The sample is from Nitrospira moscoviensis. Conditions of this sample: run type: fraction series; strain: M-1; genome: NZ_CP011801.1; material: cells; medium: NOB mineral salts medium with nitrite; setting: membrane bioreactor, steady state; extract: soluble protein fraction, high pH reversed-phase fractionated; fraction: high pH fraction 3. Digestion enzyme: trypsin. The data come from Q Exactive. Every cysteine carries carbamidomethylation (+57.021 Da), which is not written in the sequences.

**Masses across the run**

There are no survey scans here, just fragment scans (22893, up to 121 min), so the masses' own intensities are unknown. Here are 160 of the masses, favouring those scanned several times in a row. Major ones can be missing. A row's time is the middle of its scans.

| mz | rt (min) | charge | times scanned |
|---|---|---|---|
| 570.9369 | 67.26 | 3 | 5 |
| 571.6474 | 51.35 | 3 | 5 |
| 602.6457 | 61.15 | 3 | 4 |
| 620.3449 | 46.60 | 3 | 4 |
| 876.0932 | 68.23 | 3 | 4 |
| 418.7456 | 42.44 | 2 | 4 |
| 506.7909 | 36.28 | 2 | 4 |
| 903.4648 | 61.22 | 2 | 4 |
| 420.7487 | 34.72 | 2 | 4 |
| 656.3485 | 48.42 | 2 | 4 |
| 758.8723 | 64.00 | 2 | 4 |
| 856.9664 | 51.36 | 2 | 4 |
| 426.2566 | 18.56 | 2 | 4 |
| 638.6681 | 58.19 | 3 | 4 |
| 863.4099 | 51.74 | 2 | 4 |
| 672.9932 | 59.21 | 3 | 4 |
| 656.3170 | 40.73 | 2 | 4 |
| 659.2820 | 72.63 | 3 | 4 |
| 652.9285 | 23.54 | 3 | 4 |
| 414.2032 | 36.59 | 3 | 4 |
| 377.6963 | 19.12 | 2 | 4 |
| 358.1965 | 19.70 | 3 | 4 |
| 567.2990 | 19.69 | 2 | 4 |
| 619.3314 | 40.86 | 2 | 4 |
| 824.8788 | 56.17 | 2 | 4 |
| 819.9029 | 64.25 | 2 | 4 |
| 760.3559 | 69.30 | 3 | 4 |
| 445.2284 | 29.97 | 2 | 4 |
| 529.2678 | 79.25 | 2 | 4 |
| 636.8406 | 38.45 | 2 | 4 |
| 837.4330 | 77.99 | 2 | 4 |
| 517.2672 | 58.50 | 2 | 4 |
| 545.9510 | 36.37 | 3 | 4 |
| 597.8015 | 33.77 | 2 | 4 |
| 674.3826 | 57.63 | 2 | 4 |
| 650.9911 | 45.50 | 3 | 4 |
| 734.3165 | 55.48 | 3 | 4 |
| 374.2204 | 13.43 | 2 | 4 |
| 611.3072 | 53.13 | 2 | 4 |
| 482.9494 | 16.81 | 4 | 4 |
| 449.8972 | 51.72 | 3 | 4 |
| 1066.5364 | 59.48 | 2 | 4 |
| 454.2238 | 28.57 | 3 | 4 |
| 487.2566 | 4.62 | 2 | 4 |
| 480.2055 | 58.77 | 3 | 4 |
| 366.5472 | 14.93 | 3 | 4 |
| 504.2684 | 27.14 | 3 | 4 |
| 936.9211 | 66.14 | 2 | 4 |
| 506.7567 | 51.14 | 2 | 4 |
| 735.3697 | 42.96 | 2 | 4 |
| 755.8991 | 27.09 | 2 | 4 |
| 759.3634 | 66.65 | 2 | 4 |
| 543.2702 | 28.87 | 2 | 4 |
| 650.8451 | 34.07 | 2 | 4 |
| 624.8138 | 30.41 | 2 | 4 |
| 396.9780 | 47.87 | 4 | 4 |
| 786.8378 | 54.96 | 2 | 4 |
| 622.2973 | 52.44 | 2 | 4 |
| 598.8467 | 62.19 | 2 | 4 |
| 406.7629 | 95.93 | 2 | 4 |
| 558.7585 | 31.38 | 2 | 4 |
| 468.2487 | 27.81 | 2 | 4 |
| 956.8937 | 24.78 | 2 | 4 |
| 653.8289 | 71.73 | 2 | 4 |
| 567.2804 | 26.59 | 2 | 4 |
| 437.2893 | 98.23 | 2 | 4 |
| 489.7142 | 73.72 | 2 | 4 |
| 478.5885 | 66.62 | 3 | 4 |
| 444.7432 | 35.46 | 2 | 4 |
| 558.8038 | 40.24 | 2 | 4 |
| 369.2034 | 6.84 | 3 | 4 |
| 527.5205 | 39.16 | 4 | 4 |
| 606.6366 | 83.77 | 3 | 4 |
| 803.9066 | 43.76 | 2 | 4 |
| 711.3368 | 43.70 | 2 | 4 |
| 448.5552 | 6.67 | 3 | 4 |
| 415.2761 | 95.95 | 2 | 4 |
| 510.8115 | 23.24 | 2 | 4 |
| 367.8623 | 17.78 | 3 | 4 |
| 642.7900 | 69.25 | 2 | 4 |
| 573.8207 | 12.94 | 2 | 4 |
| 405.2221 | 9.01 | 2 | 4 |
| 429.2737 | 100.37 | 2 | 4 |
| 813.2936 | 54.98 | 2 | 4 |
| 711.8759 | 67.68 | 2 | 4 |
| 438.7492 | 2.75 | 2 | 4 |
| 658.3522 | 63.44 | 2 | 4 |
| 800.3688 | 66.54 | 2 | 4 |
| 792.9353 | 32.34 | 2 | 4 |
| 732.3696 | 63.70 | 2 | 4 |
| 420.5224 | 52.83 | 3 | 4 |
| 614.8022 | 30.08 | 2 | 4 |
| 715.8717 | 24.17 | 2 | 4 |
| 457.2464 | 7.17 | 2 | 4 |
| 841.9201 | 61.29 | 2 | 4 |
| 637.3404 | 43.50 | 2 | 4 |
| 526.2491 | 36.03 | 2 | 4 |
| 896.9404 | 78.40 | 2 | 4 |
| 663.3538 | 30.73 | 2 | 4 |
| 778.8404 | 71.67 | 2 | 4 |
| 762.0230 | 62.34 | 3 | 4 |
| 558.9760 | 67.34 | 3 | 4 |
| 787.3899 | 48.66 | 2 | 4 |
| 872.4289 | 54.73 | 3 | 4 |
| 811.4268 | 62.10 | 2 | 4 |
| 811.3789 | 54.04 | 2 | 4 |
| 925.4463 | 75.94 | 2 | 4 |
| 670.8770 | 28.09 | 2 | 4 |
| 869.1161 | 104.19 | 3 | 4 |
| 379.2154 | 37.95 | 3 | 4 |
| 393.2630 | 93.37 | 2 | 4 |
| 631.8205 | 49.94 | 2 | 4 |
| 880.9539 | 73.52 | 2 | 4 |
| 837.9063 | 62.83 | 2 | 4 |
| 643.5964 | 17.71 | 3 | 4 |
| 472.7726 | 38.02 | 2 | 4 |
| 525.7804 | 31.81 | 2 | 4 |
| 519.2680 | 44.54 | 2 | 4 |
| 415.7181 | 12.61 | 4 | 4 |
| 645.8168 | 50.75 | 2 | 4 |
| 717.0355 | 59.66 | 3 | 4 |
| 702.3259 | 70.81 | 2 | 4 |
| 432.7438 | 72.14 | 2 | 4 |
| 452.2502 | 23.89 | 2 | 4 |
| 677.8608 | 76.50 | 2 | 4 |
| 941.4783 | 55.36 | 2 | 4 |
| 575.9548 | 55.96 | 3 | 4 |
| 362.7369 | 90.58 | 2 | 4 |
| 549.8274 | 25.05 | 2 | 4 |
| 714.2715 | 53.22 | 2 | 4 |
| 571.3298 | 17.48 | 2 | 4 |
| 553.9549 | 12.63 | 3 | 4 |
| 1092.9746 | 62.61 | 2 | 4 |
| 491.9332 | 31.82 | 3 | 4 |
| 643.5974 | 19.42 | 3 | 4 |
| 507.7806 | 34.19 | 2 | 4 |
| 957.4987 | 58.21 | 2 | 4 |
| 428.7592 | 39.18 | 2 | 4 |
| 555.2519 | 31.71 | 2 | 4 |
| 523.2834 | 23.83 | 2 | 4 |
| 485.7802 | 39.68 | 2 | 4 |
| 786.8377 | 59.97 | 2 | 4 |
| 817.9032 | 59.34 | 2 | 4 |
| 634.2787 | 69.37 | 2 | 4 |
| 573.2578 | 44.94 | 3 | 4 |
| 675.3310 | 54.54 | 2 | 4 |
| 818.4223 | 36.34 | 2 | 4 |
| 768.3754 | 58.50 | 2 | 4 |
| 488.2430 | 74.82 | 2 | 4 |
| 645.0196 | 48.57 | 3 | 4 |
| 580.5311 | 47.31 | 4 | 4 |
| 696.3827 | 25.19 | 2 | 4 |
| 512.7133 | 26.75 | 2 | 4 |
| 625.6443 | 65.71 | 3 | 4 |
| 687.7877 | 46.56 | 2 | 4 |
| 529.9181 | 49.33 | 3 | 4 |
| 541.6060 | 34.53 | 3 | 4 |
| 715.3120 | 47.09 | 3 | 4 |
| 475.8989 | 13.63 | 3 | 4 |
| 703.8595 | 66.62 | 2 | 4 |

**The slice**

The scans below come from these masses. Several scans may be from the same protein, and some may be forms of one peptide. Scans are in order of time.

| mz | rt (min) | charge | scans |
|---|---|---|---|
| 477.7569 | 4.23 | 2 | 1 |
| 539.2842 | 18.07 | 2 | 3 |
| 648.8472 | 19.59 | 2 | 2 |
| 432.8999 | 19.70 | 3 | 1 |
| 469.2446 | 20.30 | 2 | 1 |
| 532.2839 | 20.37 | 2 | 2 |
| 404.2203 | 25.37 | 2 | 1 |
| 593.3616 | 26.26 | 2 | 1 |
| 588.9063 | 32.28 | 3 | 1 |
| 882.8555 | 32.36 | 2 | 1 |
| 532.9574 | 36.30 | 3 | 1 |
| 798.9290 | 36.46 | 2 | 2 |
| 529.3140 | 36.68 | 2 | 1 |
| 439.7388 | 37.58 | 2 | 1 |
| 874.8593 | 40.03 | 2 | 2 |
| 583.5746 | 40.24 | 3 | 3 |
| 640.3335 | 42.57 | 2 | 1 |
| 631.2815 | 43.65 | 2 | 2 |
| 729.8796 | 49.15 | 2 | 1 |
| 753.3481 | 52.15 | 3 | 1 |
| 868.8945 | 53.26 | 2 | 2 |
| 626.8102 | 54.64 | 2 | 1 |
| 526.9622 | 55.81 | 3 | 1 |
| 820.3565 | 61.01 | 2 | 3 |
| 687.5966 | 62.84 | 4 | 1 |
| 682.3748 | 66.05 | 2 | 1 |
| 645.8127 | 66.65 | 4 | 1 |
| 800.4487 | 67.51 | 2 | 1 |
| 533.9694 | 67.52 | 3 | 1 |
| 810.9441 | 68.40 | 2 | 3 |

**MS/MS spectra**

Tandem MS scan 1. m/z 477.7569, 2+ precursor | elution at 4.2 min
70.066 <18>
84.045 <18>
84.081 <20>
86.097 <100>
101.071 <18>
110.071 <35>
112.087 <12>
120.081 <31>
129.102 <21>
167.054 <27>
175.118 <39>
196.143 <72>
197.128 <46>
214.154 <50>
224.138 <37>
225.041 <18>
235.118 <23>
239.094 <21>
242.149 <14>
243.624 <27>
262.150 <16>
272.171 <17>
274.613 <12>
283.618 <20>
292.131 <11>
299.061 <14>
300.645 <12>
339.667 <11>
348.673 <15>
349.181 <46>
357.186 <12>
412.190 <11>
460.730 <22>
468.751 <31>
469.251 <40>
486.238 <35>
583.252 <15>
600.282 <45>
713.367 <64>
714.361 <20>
First choice: QLLNHSSR
ID confidence: near certain, 99%
Source protein: Putative Response regulator with HD domain (NITMOv2_1447, A0A0K2GAG8)
What each peak is:
84.045  Q-17 immonium
86.097  L/I immonium
101.071  a1
110.071  H immonium
112.087  R-17 immonium
175.118  y1
214.154  a2
224.138  b2-18
242.149  b2
243.624  y4^2+
262.150  y2
292.131  y5-17^2+
300.645  y5^2+
348.673  y6-17^2+
349.181  y3
357.186  y6^2+
468.751  prec-18^2+
486.238  y4
583.252  y5-17
600.282  y5
713.367  y6

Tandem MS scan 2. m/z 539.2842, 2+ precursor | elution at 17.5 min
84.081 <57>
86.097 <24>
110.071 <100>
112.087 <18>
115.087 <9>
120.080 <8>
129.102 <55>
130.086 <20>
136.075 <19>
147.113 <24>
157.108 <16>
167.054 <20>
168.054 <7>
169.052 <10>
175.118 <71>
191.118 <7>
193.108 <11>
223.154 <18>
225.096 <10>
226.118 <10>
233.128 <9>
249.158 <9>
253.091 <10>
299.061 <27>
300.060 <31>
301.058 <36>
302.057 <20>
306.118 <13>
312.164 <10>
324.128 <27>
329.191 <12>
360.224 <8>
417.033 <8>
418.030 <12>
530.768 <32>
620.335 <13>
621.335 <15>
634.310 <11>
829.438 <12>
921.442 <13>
First choice: no confident match

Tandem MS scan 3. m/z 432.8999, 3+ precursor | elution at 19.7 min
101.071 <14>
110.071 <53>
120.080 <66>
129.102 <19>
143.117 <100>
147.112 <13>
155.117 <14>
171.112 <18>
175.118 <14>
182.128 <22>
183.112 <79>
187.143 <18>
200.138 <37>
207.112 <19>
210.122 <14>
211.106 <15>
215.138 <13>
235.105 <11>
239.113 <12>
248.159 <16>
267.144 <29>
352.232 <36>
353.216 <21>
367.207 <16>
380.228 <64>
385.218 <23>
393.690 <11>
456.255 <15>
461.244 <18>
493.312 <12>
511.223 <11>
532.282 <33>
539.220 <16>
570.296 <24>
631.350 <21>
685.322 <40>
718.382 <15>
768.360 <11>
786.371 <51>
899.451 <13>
First choice: QVGIITDNAHTK
ID confidence: near certain, 99%
Source protein: Aspartokinase (lysC, A0A0K2GIY5)
What each peak is:
101.071  a1
110.071  H immonium
129.102  y1-18
143.117  int. GI-28
147.112  y1
171.112  int. GI
187.143  int. IT-28
200.138  a2
210.122  b2-18
211.106  b2-17
215.138  int. IT
239.113  int. HT
248.159  y2
267.144  b3-18
367.207  y3-18
380.228  b4-18
385.218  y3
393.690  y7^2+
456.255  y4
493.312  b5-18
570.296  y5
685.322  y6
768.360  y7-18
786.371  y7
899.451  y8

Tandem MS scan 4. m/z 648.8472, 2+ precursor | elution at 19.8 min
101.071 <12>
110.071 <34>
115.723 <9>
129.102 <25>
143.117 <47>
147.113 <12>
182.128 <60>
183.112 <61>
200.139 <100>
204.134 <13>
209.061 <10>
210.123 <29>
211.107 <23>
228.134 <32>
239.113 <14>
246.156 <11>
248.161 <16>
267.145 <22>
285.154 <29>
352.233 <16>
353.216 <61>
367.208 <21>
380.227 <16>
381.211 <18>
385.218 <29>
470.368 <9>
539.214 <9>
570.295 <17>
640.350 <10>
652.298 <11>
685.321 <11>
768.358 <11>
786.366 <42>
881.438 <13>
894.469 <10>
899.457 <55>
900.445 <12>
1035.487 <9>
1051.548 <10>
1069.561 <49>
The same neutral mass as scan 3, in a different charge state and at about the same time. The peaks in common include scan 3's y1, y2, y3, y5, y6, y7 and y8.
First choice: QVGIITDNAHTK
ID confidence: near certain, 99%
Source protein: Aspartokinase (lysC, A0A0K2GIY5)
What each peak is:
101.071  a1
110.071  H immonium
129.102  y1-18
147.113  y1
200.139  a2
210.123  b2-18
211.107  b2-17
228.134  b2
239.113  int. HT
248.161  y2
267.145  b3-18
285.154  b3
367.208  y3-18
380.227  b4-18
381.211  b4-17
385.218  y3
570.295  y5
685.321  y6
768.358  y7-18
786.366  y7
881.438  y8-18
894.469  b9-18
899.457  y8
1051.548  y10-18
1069.561  y10

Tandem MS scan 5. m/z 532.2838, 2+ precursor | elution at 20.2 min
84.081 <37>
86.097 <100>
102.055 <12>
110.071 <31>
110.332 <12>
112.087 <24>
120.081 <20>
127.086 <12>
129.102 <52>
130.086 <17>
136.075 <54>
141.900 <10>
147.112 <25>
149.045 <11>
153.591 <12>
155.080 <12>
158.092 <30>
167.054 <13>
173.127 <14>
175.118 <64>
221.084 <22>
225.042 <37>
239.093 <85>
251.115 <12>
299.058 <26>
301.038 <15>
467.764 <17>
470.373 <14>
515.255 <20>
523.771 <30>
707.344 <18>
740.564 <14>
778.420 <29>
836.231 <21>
First choice: unidentified

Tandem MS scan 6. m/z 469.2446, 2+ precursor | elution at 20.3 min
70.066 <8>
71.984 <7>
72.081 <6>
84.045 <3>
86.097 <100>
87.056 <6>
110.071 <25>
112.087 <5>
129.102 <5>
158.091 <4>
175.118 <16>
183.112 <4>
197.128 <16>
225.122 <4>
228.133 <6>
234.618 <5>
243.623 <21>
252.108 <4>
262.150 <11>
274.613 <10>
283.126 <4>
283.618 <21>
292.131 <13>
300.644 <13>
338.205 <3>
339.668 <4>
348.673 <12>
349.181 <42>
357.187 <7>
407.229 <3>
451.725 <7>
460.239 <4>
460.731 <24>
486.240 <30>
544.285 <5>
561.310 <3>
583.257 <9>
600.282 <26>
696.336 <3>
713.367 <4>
Compared with scan 1, the neutral mass is about 17.02 Da lighter. The peaks in common include that scan's y2, y3, y4, y4^2+, y5, y5^2+, y6 and y6^2+. Shifted by that mass: that scan's b2 to 225.122.
First choice: (-17.03)-QLLNHSSR
ID confidence: near certain, 99%
Source protein: Putative Response regulator with HD domain (NITMOv2_1447, A0A0K2GAG8)
What each peak is:
84.045  a1
86.097  L/I immonium
87.056  N immonium
110.071  H immonium
112.087  R-17 immonium
158.091  y1-17
175.118  y1
197.128  a2
225.122  b2
228.133  int. LN
234.618  y4-18^2+
243.623  y4^2+
252.108  int. NH
262.150  y2
292.131  y5-17^2+
300.644  y5^2+
338.205  b3
348.673  y6-17^2+
349.181  y3
357.187  y6^2+
460.239  prec-18^2+
460.731  prec-17^2+
486.240  y4
583.257  y5-17
600.282  y5
696.336  y6-17
713.367  y6

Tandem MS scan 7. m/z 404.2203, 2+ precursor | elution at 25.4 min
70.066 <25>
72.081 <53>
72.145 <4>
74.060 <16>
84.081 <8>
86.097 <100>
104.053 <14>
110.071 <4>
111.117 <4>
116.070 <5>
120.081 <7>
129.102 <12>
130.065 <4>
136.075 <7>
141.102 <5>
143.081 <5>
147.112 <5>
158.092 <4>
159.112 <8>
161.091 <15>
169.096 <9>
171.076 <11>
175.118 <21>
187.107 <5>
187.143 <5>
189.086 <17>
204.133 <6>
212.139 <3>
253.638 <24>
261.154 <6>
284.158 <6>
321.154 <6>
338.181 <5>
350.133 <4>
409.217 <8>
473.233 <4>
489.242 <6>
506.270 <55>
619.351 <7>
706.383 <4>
First choice: TSLPAYR
ID confidence: near certain, 99%
Source protein: Putative Response regulator with HD domain (NITMOv2_1447, A0A0K2GAG8)
What each peak is:
70.066  P immonium
74.060  a1
86.097  L/I immonium
136.075  Y immonium
141.102  int. PA-28
158.092  y1-17
161.091  a2
169.096  int. PA
171.076  b2-18
175.118  y1
189.086  b2
253.638  y4^2+
284.158  b3-18
321.154  y2-17
338.181  y2
409.217  y3
489.242  y4-17
506.270  y4
619.351  y5
706.383  y6

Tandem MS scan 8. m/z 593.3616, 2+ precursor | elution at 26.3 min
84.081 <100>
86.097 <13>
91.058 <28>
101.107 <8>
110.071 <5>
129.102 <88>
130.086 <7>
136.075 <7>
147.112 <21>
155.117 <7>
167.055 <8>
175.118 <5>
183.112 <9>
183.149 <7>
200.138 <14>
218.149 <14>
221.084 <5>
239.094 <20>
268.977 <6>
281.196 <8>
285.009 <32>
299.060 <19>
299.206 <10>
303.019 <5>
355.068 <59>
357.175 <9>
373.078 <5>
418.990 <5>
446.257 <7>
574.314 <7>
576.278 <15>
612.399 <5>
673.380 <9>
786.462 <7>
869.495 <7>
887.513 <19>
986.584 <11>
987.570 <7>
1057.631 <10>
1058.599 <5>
First choice: KAVTLVQEVAK
ID confidence: near certain, 99%
Source protein: Aspartokinase (lysC, A0A0K2GIY5)
What each peak is:
84.081  K-17 immonium
86.097  L/I immonium
101.107  a1
129.102  y1-18
130.086  y1-17
147.112  y1
183.112  b2-17
200.138  b2
218.149  y2
281.196  b3-18
299.206  b3
357.175  int. VQE
446.257  y4
574.314  y5
612.399  b6
673.380  y6
786.462  y7
869.495  b8
887.513  y8
986.584  y9
1057.631  y10

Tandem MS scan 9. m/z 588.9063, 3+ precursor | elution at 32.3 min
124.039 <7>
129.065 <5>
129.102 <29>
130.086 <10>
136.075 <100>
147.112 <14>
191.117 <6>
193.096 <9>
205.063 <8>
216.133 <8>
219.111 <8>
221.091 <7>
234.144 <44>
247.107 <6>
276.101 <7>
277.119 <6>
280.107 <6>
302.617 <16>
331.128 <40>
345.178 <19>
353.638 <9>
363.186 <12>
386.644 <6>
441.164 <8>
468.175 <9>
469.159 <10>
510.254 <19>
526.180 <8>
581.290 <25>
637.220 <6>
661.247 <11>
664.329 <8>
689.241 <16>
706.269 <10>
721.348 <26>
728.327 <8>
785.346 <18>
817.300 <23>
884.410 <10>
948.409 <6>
First choice: GGGCHGYQYGM(+15.99)AFESK
ID confidence: near certain, 99%
Source protein: Iron-sulfur cluster insertion protein ErpA 2 (erpA, A0A0K2GHP6)
What each peak is:
129.102  y1-18
130.086  y1-17
136.075  Y immonium
147.112  y1
191.117  int. AF-28
193.096  int. GY-28
205.063  int. GM(+15.99)
216.133  y2-18
219.111  int. AF
221.091  int. GY
234.144  y2
276.101  int. GM(+15.99)A
277.119  int. FE
345.178  y3-18
363.186  y3
441.164  a5
469.159  b5
510.254  y4
526.180  b6
581.290  y5
661.247  a7
664.329  y6-64
689.241  b7
721.348  y7-64
728.327  y6
785.346  y7
817.300  b8
884.410  y8-64
948.409  y8

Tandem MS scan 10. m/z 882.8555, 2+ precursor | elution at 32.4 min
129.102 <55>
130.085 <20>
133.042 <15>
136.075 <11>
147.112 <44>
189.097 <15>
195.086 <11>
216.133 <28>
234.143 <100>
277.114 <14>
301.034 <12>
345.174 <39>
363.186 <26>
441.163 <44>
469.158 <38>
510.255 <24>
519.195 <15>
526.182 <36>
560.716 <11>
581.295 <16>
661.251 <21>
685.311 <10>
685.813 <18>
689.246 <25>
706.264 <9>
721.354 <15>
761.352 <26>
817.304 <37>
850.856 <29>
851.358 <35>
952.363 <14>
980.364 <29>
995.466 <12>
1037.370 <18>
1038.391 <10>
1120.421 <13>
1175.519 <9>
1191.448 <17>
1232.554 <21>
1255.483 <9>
Same neutral mass as scan 9, in a different charge state and at about the same time. Recurring here: that scan's b6, b7, b8, y1, y2, y3, y4 and y5.
First choice: GGGCHGYQYGM(+15.99)AFESK
ID confidence: near certain, 99%
Source protein: Iron-sulfur cluster insertion protein ErpA 2 (erpA, A0A0K2GHP6)
What each peak is:
129.102  y1-18
130.085  y1-17
133.042  C(cam) immonium
136.075  Y immonium
147.112  y1
195.086  int. HG
216.133  y2-18
234.143  y2
345.174  y3-18
363.186  y3
441.163  a5
469.158  b5
510.255  y4
519.195  b10^2+
526.182  b6
581.295  y5
661.251  a7
689.246  b7
817.304  b8
850.856  prec-64^2+
851.358  prec-64^2+ M+1
952.363  a9
980.364  b9
1037.370  b10
1120.421  b11-64
1232.554  y11-64

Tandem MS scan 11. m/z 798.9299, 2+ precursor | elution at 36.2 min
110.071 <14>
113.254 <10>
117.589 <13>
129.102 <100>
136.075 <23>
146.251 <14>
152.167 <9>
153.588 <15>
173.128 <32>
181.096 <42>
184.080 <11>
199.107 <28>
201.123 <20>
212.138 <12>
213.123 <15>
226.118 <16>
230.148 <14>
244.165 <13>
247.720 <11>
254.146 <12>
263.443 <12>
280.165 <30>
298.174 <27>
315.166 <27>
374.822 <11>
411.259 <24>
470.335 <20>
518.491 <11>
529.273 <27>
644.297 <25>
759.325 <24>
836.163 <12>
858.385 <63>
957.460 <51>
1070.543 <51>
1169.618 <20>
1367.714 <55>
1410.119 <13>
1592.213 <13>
First choice: TKPTVLVVDDEAGPR
ID confidence: near certain, 98%
Source protein: Putative Response regulator with HD domain (NITMOv2_1447, A0A0K2GAG8)
What each peak is:
173.128  int. TV-28
181.096  int. PT-18
199.107  int. PT
201.123  int. TV
212.138  b2-18
213.123  b2-17
226.118  int. AGP
230.148  b2
280.165  int. PTV-18
298.174  int. PTV
411.259  b8-17^2+
529.273  y5
644.297  y6
759.325  y7
858.385  y8
957.460  y9
1070.543  y10
1169.618  y11
1367.714  y13

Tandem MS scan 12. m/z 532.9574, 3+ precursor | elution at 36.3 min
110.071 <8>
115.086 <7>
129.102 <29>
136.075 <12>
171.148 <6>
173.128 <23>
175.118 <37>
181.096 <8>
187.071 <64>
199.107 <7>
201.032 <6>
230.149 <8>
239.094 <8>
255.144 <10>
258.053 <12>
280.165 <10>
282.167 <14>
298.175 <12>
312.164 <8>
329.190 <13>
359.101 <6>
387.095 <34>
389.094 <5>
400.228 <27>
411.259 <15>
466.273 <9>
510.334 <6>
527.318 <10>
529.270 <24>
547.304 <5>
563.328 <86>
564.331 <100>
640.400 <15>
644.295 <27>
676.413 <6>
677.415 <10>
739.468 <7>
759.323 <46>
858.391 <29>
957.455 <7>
The same neutral mass as scan 11, in a different charge state and at about the same time. The peaks in common include scan 11's b2, y5, y6, y7, y8 and y9.
First choice: TKPTVLVVDDEAGPR
ID confidence: near certain, 99%
Source protein: Putative Response regulator with HD domain (NITMOv2_1447, A0A0K2GAG8)
What each peak is:
175.118  y1
230.149  b2
255.144  y2-17
280.165  int. PTV-18
298.175  int. PTV
312.164  y3-17
329.190  y3
400.228  y4
411.259  b8-17^2+
527.318  b5
529.270  y5
640.400  b6
644.295  y6
739.468  b7
759.323  y7
858.391  y8
957.455  y9

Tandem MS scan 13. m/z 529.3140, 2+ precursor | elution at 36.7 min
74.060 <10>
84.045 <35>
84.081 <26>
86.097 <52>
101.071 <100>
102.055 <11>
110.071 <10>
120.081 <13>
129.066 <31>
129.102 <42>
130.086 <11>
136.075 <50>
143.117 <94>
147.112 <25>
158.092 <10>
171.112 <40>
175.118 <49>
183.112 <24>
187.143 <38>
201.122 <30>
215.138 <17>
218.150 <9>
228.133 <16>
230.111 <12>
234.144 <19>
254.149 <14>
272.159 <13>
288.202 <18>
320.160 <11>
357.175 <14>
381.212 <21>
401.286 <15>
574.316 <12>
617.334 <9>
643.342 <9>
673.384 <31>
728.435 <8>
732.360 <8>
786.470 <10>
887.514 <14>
Compared with scan 8, the neutral mass is about 128.10 Da lighter. The peaks in common include scan 8's y1, y2, y5, y6, y7 and y8. Moved by the same mass: scan 8's b3 to 171.112 (b2 here).
First choice: AVTLVQEVAK
ID confidence: near certain, 99%
Source protein: Aspartokinase (lysC, A0A0K2GIY5)
What each peak is:
74.060  T immonium
84.045  E-18 immonium
84.081  K-17 immonium
86.097  L/I immonium
101.071  Q immonium
102.055  E immonium
129.102  y1-18
130.086  y1-17
143.117  a2
147.112  y1
171.112  b2
201.122  y2-17
218.150  y2
254.149  b3-18
272.159  b3
357.175  int. VQE
574.316  y5
673.384  y6
786.470  y7
887.514  y8

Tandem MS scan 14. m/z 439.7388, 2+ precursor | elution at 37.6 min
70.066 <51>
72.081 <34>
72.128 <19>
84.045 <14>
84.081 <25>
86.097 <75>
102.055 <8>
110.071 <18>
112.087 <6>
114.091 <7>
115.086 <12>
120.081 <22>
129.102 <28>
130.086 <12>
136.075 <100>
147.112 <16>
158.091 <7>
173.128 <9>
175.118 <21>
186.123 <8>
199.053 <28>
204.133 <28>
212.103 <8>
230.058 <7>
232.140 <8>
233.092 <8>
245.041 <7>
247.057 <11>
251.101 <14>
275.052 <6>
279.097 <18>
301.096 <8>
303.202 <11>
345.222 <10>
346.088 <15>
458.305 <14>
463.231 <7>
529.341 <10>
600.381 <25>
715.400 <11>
First choice: YDAALLGR
ID confidence: near certain, 99%
Source protein: Putative Proline iminopeptidase (NITMOv2_3217, A0A0K2GFI6)
What each peak is:
86.097  L/I immonium
112.087  R-17 immonium
136.075  Y immonium
158.091  y1-17
175.118  y1
232.140  y2
251.101  a2
279.097  b2
345.222  y3
458.305  y4
529.341  y5
600.381  y6
715.400  y7

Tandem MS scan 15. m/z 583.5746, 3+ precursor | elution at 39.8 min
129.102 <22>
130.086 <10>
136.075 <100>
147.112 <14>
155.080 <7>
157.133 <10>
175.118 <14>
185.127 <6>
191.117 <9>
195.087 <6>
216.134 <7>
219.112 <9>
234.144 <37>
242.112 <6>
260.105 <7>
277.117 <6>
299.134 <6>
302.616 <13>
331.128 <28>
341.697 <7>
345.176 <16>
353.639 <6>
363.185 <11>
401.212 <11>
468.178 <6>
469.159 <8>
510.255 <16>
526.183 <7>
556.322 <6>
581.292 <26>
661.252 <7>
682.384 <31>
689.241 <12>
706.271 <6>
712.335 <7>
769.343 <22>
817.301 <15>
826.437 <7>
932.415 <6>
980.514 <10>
Against scan 10, the neutral mass is about 15.99 Da lighter. The peaks in common include scan 10's b6, b7, b8, y1, y2, y3, y4 and y5.
First choice: GGGCHGYQYGMAFESK
ID confidence: near certain, 99%
Source protein: Iron-sulfur cluster insertion protein ErpA 2 (erpA, A0A0K2GHP6)
What each peak is:
129.102  y1-18
130.086  y1-17
136.075  Y immonium
147.112  y1
191.117  int. AF-28
195.087  int. HG
216.134  y2-18
219.112  int. AF
234.144  y2
260.105  int. GMA
277.117  int. FE
345.176  y3-18
363.185  y3
469.159  b5
510.255  y4
526.183  b6
581.292  y5
661.252  a7
689.241  b7
712.335  y6
769.343  y7
817.301  b8
932.415  y8

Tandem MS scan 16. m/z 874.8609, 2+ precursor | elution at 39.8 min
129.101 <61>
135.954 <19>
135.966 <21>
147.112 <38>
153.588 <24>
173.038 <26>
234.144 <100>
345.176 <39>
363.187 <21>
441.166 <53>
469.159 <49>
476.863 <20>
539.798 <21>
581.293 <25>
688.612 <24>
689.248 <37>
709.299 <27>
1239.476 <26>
The same neutral mass as scan 15, in a different charge state and at about the same time. The peaks in common include scan 15's b5, b7, y1, y2, y3 and y5.
First choice: GGGCHGYQYGMAFESK
ID confidence: very likely, 90%
Source protein: Iron-sulfur cluster insertion protein ErpA 2 (erpA, A0A0K2GHP6)
What each peak is:
129.101  y1-18
147.112  y1
234.144  y2
345.176  y3-18
363.187  y3
441.166  a5
469.159  b5
581.293  y5
689.248  b7
1239.476  b12

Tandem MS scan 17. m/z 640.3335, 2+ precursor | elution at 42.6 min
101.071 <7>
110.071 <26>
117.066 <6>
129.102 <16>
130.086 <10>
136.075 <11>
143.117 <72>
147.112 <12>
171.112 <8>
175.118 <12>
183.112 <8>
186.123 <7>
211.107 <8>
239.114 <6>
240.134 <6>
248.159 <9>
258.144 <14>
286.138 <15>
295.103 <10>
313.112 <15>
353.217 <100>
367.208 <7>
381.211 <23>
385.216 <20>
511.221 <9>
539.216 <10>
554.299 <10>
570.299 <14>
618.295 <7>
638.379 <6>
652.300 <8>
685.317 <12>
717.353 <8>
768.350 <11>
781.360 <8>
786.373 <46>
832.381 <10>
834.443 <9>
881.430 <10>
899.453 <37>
Relative to scan 3, the neutral mass is about 17.03 Da lighter. Shared peaks include that scan's y1, y2, y3, y5, y6, y7 and y8.
First choice: (-17.03)-QVGIITDNAHTK
ID confidence: near certain, 99%
Source protein: Aspartokinase (lysC, A0A0K2GIY5)
What each peak is:
101.071  Q immonium
110.071  H immonium
129.102  y1-18
130.086  y1-17
143.117  int. GI-28
147.112  y1
171.112  int. GI
183.112  a2
211.107  b2
239.114  int. HT
240.134  a3
248.159  y2
353.217  a4
367.208  y3-18
381.211  b4
385.216  y3
570.299  y5
685.317  y6
786.373  y7
899.453  y8

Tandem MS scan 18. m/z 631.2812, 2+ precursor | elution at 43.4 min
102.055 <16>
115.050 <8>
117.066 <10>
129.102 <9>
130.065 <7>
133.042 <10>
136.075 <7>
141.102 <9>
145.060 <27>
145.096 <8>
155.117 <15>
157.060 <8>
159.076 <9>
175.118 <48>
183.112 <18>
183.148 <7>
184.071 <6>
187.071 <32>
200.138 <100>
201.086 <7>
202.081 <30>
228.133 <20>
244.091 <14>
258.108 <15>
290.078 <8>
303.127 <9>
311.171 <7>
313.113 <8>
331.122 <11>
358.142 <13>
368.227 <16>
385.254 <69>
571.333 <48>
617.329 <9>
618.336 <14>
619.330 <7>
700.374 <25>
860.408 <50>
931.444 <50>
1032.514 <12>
First choice: SGGEACEWPIR
ID confidence: near certain, 99%
Source protein: Lipoprotein (NITMOv2_2293, A0A0K2GCW3)
What each peak is:
102.055  E immonium
115.050  int. GG
117.066  a2
133.042  C(cam) immonium
145.060  b2
159.076  int. GE-28
175.118  y1
184.071  b3-18
187.071  int. GE
201.086  int. EA
202.081  b3
244.091  int. GGE
258.108  int. GEA
290.078  int. CE
303.127  a4
313.113  b4-18
331.122  b4
368.227  y3-17
385.254  y3
571.333  y4
700.374  y5
860.408  y6
931.444  y7

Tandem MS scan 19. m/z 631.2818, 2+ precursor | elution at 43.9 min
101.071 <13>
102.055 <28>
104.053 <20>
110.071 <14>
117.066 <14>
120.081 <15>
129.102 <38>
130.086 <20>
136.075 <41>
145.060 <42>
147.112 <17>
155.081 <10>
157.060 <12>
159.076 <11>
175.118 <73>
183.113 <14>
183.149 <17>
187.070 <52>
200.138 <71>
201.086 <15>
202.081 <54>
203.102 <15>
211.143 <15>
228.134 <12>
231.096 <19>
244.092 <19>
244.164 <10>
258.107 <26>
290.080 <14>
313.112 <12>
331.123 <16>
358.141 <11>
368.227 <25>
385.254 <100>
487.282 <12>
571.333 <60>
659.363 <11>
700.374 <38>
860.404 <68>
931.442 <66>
Same precursor as scan 18 and at about the same time. The peaks in common include that scan's b3, b4, y1, y3, y4, y5, y6 and y7.
First choice: SGGEACEWPIR
ID confidence: near certain, 99%
Source protein: Lipoprotein (NITMOv2_2293, A0A0K2GCW3)
What each peak is:
102.055  E immonium
117.066  a2
145.060  b2
159.076  int. GE-28
175.118  y1
183.149  int. PI-28
187.070  int. GE
201.086  int. EA
202.081  b3
211.143  int. PI
244.092  int. GGE
258.107  int. GEA
290.080  int. CE
313.112  b4-18
331.123  b4
368.227  y3-17
385.254  y3
571.333  y4
700.374  y5
860.404  y6
931.442  y7

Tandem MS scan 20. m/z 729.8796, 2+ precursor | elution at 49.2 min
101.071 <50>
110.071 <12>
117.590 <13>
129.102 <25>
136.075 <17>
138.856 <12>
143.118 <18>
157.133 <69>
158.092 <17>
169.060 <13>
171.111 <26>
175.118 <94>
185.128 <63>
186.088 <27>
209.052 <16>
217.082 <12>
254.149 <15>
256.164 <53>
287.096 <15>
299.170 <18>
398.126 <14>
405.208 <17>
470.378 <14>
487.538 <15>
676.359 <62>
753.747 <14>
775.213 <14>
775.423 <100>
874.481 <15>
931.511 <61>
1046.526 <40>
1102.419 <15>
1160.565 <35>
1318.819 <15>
First choice: IGQNN(+0.98)GVVSAITER
ID confidence: very likely, 90%
Source protein: Putative Type IV pilus assembly protein PilP (NITMOv2_1245, A0A0K2G9P4)
What each peak is:
101.071  Q immonium
143.118  a2
157.133  int. AI-28
158.092  y1-17
171.111  b2
175.118  y1
185.128  int. AI
186.088  int. GQ
256.164  int. GVV
287.096  int. NN(+0.98)G
299.170  b3
405.208  y3
676.359  y6
775.423  y7
931.511  y9

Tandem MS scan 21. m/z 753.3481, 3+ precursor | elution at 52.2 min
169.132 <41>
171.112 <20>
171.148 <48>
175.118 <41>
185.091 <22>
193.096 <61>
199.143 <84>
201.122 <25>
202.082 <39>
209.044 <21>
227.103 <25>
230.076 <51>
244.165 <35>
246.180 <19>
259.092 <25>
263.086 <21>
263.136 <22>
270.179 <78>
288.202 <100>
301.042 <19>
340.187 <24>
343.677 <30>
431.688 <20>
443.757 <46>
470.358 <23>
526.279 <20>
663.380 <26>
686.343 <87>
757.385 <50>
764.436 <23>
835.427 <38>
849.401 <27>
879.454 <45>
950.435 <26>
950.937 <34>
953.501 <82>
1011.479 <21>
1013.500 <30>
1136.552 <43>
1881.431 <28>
First choice: GYPSIGCTHCTAPVAPGEDLR
ID confidence: very likely, 90%
Source protein: Adenosine 5'-phosphosulfate reductase (cysH, A0A0K2G739)
What each peak is:
175.118  y1
193.096  a2
288.202  y2
343.677  y6^2+
686.343  y6
757.385  y7
953.501  y9

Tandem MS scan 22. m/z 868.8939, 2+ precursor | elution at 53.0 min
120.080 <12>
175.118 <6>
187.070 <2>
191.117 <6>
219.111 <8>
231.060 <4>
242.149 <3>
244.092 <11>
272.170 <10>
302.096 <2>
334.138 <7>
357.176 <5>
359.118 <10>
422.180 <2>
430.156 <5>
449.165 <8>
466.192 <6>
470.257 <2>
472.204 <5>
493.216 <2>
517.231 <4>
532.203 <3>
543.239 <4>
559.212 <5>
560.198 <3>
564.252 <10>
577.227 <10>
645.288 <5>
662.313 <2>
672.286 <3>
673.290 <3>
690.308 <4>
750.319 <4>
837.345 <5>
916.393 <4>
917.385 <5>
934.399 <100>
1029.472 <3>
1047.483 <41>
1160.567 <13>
First choice: FADDQILPSGEAASCR
ID confidence: near certain, 99%
Source protein: Putative Response regulator with HD domain (NITMOv2_1447, A0A0K2GAG8)
What each peak is:
120.080  F immonium
175.118  y1
187.070  int. AD
191.117  a2
219.111  b2
231.060  int. DD
242.149  int. QI
244.092  int. DQ
302.096  int. ADD
334.138  b3
357.176  int. DQI
359.118  int. DDQ
422.180  y3
430.156  int. ADDQ
449.165  b4
470.257  int. DQIL
472.204  int. DDQI
493.216  y4
559.212  b5-18
560.198  b5-17
564.252  y5
577.227  b5
662.313  a6
690.308  b6
750.319  y7
837.345  y8
916.393  y9-18
934.399  y9
1029.472  y10-18
1047.483  y10
1160.567  y11

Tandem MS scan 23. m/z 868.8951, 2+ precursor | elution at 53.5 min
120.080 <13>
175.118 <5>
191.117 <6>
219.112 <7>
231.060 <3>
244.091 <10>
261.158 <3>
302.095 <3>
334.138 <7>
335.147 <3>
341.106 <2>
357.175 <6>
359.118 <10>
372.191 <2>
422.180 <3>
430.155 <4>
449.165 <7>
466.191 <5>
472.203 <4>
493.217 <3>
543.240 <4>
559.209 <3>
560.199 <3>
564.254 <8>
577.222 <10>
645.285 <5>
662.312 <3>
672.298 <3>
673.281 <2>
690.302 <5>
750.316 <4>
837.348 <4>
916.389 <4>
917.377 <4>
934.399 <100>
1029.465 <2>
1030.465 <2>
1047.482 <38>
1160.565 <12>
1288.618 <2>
The same precursor as scan 22 and at about the same time. The peaks in common include that scan's y3, y4, y5, y7, y8, y9, y10 and y11.
First choice: FADDQILPSGEAASCR
ID confidence: near certain, 99%
Source protein: Putative Response regulator with HD domain (NITMOv2_1447, A0A0K2GAG8)
What each peak is:
120.080  F immonium
175.118  y1
191.117  a2
219.112  b2
231.060  int. DD
244.091  int. DQ
302.095  int. ADD
334.138  b3
335.147  y2
357.175  int. DQI
359.118  int. DDQ
422.180  y3
430.155  int. ADDQ
449.165  b4
472.203  int. DDQI
493.217  y4
559.209  b5-18
560.199  b5-17
564.254  y5
577.222  b5
662.312  a6
672.298  b6-18
673.281  b6-17
690.302  b6
750.316  y7
837.348  y8
916.389  y9-18
917.377  y9-17
934.399  y9
1029.465  y10-18
1030.465  y10-17
1047.482  y10
1160.565  y11
1288.618  y12

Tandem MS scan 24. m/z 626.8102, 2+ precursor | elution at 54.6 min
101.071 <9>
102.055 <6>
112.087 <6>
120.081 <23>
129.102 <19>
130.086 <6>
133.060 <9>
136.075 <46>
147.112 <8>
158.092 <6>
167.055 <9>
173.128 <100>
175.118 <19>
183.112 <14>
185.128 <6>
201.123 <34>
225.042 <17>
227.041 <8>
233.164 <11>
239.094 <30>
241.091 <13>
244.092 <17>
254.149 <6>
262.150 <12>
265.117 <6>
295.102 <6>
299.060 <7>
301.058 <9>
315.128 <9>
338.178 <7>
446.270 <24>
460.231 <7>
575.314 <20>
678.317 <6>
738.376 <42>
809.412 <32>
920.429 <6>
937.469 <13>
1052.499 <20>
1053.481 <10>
First choice: SLDQAYEALSR
ID confidence: near certain, 99%
Source protein: DUF155 domain-containing protein (NITMOv2_4718, A0A0K2GKD1)
What each peak is:
101.071  Q immonium
102.055  E immonium
112.087  R-17 immonium
136.075  Y immonium
158.092  y1-17
173.128  a2
175.118  y1
183.112  b2-18
185.128  int. AL
201.123  b2
244.092  int. DQ
262.150  y2
315.128  int. DQA
446.270  y4
460.231  y8-18^2+
575.314  y5
738.376  y6
809.412  y7
937.469  y8
1052.499  y9

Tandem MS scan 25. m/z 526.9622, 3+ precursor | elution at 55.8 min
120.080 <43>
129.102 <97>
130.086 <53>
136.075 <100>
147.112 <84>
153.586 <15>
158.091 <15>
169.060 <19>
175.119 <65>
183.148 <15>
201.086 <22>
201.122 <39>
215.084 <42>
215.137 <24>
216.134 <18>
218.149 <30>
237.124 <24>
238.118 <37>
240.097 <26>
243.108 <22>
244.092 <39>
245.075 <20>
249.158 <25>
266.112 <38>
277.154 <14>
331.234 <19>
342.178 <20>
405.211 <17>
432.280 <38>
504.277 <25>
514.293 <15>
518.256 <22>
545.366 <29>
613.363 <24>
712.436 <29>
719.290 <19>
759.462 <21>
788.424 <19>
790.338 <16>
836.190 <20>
First choice: SKYLAEQDVLTLAK
ID confidence: near certain, 99%
Source protein: Putative dihydroflavonol-4-reductase (dfrA, A0A0K2G7R6)
What each peak is:
129.102  y1-18
130.086  y1-17
136.075  Y immonium
147.112  y1
201.122  y2-17
216.134  b2
218.149  y2
331.234  y3
432.280  y4
545.366  y5
759.462  y7

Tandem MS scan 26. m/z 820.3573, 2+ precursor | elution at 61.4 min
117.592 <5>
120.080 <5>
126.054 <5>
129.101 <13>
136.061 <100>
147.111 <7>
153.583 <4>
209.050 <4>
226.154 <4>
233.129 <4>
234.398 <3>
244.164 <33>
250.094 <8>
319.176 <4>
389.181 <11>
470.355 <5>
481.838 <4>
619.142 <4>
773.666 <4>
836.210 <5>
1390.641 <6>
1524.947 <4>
First choice: unassigned

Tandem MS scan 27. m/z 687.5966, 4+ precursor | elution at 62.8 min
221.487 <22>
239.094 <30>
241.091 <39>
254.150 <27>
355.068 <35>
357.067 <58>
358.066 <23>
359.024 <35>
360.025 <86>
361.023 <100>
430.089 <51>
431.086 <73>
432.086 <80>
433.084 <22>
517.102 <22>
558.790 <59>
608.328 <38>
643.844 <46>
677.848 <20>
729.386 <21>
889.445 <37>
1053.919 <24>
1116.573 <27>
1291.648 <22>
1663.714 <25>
First choice: GTLVTKEDADMEAVAVAGVTGDRNQAK as its M+1 isotope
ID confidence: toss-up, 60%
Source protein: Aspartokinase (lysC, A0A0K2GIY5), if the peptide is right
What each peak is:
254.150  b3-18
558.790  y11^2+
608.328  y12^2+
643.844  y13^2+
889.445  y8
1116.573  y11

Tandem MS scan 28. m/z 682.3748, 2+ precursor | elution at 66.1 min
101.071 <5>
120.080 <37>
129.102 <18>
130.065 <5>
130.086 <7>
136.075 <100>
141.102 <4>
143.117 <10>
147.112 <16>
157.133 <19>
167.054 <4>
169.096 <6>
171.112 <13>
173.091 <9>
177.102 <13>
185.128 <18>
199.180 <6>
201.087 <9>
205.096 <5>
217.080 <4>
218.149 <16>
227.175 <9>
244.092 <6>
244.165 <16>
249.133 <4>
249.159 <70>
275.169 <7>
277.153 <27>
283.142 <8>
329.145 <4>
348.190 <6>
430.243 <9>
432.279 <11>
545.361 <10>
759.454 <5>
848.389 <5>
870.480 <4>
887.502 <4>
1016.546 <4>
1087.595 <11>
Compared with scan 25, the neutral mass is about 215.13 Da lighter. Shared peaks include that scan's y1, y2, y4, y5 and y7.
First choice: YLAEQDVLTLAK
ID confidence: near certain, 99%
Source protein: Putative dihydroflavonol-4-reductase (dfrA, A0A0K2G7R6)
What each peak is:
101.071  Q immonium
129.102  y1-18
130.086  y1-17
136.075  Y immonium
147.112  y1
157.133  int. LA-28
173.091  int. AE-28
185.128  int. LA
201.087  int. AE
218.149  y2
244.092  int. QD
249.159  a2
277.153  b2
329.145  int. AEQ
348.190  b3
432.279  y4
545.361  y5
759.454  y7
870.480  y8-17
887.502  y8
1016.546  y9
1087.595  y10

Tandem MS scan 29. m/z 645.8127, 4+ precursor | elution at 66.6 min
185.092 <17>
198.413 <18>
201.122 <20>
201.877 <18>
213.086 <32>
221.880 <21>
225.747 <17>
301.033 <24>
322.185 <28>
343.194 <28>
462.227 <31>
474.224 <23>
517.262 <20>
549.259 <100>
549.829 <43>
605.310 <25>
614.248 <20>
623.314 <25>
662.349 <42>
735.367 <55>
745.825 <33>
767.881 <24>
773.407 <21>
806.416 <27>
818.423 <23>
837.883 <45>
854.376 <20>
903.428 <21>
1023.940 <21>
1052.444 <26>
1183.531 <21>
First choice: LAHEATPNPDDRELDMLLSTGER
ID confidence: very likely, 90%
Source protein: Aspartokinase (lysC, A0A0K2GIY5)
What each peak is:
322.185  b3
462.227  y4
549.259  y5
623.314  b6
662.349  y6
767.881  y13^2+
837.883  b15^2+

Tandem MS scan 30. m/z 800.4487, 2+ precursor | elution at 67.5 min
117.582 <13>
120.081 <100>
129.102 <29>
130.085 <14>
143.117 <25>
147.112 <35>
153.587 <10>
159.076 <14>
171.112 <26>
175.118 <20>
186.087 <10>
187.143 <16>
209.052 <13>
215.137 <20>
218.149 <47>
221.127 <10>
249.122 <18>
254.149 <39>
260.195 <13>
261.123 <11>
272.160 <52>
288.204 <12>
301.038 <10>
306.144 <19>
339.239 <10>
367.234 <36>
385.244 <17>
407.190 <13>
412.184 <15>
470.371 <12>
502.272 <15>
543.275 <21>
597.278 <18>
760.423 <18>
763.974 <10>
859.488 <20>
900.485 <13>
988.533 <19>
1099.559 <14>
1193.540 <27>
Against scan 13, the neutral mass is about 542.27 Da heavier. Recurring here: that scan's b2, b3, y1 and y2.
First choice: AVTLVQEVAKDIDAK
ID confidence: near certain, 99%
Source protein: Aspartokinase (lysC, A0A0K2GIY5)
What each peak is:
129.102  y1-18
130.085  y1-17
143.117  a2
147.112  y1
171.112  b2
187.143  int. TL-28
215.137  int. TL
218.149  y2
254.149  b3-18
272.160  b3
367.234  b4-18
385.244  b4
543.275  y5-18
760.423  y7
859.488  y8
988.533  y9
1099.559  y10-17

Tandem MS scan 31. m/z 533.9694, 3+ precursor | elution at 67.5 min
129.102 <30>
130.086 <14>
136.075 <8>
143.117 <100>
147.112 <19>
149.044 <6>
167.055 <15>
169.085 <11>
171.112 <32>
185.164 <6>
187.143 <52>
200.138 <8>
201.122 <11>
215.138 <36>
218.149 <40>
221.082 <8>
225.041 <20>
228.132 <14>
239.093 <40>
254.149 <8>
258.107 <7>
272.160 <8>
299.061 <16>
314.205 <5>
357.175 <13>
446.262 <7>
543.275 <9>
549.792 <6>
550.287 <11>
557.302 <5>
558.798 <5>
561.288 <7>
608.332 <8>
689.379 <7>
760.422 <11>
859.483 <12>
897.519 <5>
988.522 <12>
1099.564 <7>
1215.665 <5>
The same neutral mass as scan 30, in a different charge state and at about the same time. The peaks in common include scan 30's b2, b3, y1, y2, y7, y8 and y9.
First choice: AVTLVQEVAKDIDAK
ID confidence: near certain, 99%
Source protein: Aspartokinase (lysC, A0A0K2GIY5)
What each peak is:
129.102  y1-18
130.086  y1-17
143.117  a2
147.112  y1
171.112  b2
187.143  int. TL-28
200.138  y2-18
201.122  y2-17
215.138  int. TL
218.149  y2
228.132  int. VQ
254.149  b3-18
258.107  int. QE
272.160  b3
314.205  int. VTL
357.175  int. VQE
446.262  y4
543.275  y5-18
549.792  y10-18^2+
550.287  y10-17^2+
558.798  y10^2+
561.288  y5
608.332  y11^2+
689.379  y6
760.422  y7
859.483  y8
988.522  y9
1099.564  y10-17
1215.665  y11

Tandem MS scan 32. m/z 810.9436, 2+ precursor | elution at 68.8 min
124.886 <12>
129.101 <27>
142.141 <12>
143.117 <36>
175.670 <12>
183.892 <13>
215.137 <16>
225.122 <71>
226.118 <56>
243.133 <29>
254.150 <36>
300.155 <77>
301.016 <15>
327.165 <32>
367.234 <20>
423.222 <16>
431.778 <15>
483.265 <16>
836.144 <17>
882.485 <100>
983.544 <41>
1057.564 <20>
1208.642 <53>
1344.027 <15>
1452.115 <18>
First choice: ELGIPQTPPEVALEK
ID confidence: very likely, 90%
Source protein: Putative dihydroflavonol-4-reductase (dfrA, A0A0K2G7R6)
What each peak is:
129.101  y1-18
215.137  a2
225.122  b2-18
226.118  int. PQ
243.133  b2
300.155  b3
327.165  int. PQT
423.222  int. PPEV
483.265  y9-18^2+
882.485  y8
983.544  y9
1208.642  y11

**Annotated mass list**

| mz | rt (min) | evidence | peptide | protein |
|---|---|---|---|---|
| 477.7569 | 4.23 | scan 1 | QLLNHSSR | Putative Response regulator with HD domain (A0A0K2GAG8) |
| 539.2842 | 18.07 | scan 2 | no label | - |
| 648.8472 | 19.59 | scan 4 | QVGIITDNAHTK | lysC |
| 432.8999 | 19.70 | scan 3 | QVGIITDNAHTK | lysC |
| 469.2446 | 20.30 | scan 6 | (-17.03)-QLLNHSSR | Putative Response regulator with HD domain (A0A0K2GAG8) |
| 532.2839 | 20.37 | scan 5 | no label | - |
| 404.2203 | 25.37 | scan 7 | TSLPAYR | Putative Response regulator with HD domain (A0A0K2GAG8) |
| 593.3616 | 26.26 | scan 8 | KAVTLVQEVAK | lysC |
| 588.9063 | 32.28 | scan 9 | GGGCHGYQYGM(+15.99)AFESK | erpA |
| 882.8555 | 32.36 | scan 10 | GGGCHGYQYGM(+15.99)AFESK | erpA |
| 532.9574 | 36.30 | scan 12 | TKPTVLVVDDEAGPR | Putative Response regulator with HD domain (A0A0K2GAG8) |
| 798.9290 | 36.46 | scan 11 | TKPTVLVVDDEAGPR | Putative Response regulator with HD domain (A0A0K2GAG8) |
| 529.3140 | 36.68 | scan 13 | AVTLVQEVAK | lysC |
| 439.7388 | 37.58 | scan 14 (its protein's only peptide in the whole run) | YDAALLGR | Putative Proline iminopeptidase (A0A0K2GFI6) (rests on one peptide) |
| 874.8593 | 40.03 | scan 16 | GGGCHGYQYGMAFESK | erpA |
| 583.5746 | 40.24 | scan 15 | GGGCHGYQYGMAFESK | erpA |
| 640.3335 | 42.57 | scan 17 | (-17.03)-QVGIITDNAHTK | lysC |
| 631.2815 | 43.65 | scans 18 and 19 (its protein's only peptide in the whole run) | SGGEACEWPIR | Lipoprotein (A0A0K2GCW3) (rests on one peptide) |
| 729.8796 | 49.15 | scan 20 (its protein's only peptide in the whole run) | IGQNN(+0.98)GVVSAITER | Putative Type IV pilus assembly protein PilP (A0A0K2G9P4) (rests on one peptide) |
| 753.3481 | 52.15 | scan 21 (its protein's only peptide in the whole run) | GYPSIGCTHCTAPVAPGEDLR | cysH (rests on one peptide) |
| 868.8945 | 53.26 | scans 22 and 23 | FADDQILPSGEAASCR | Putative Response regulator with HD domain (A0A0K2GAG8) |
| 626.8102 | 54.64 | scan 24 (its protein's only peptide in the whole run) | SLDQAYEALSR | DUF155 domain-containing protein (A0A0K2GKD1) (rests on one peptide) |
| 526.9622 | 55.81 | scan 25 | SKYLAEQDVLTLAK | dfrA |
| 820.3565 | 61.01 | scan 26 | no label | - |
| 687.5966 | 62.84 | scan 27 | GTLVTKEDADMEAVAVAGVTGDRNQAK as its M+1 isotope (uncertain) | lysC, if the peptide is right |
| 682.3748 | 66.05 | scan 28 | YLAEQDVLTLAK | dfrA |
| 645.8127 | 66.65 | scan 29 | LAHEATPNPDDRELDMLLSTGER | lysC |
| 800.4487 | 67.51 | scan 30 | AVTLVQEVAKDIDAK | lysC |
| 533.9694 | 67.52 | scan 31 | AVTLVQEVAKDIDAK | lysC |
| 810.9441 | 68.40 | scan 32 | ELGIPQTPPEVALEK | dfrA |

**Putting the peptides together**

- Scans 1, 6, 7, 11, 12, 22 and 23: 4 peptides of Putative Response regulator with HD domain (NITMOv2_1447, A0A0K2GAG8). These scans cover residues 9-23, 196-203 and 237-259 of its 380 residues.
- Scans 3, 4, 8, 13, 17, 29, 30 and 31: 5 peptides of Aspartokinase (lysC, A0A0K2GIY5). These scans cover residues 53-75, 99-110 and 316-331 of its 406 residues. Scan 27 may belong here too.
- Scans 25, 28 and 32: 3 peptides of Putative dihydroflavonol-4-reductase (dfrA, A0A0K2G7R6). These scans cover residues 144-157 and 302-316 of its 327 residues.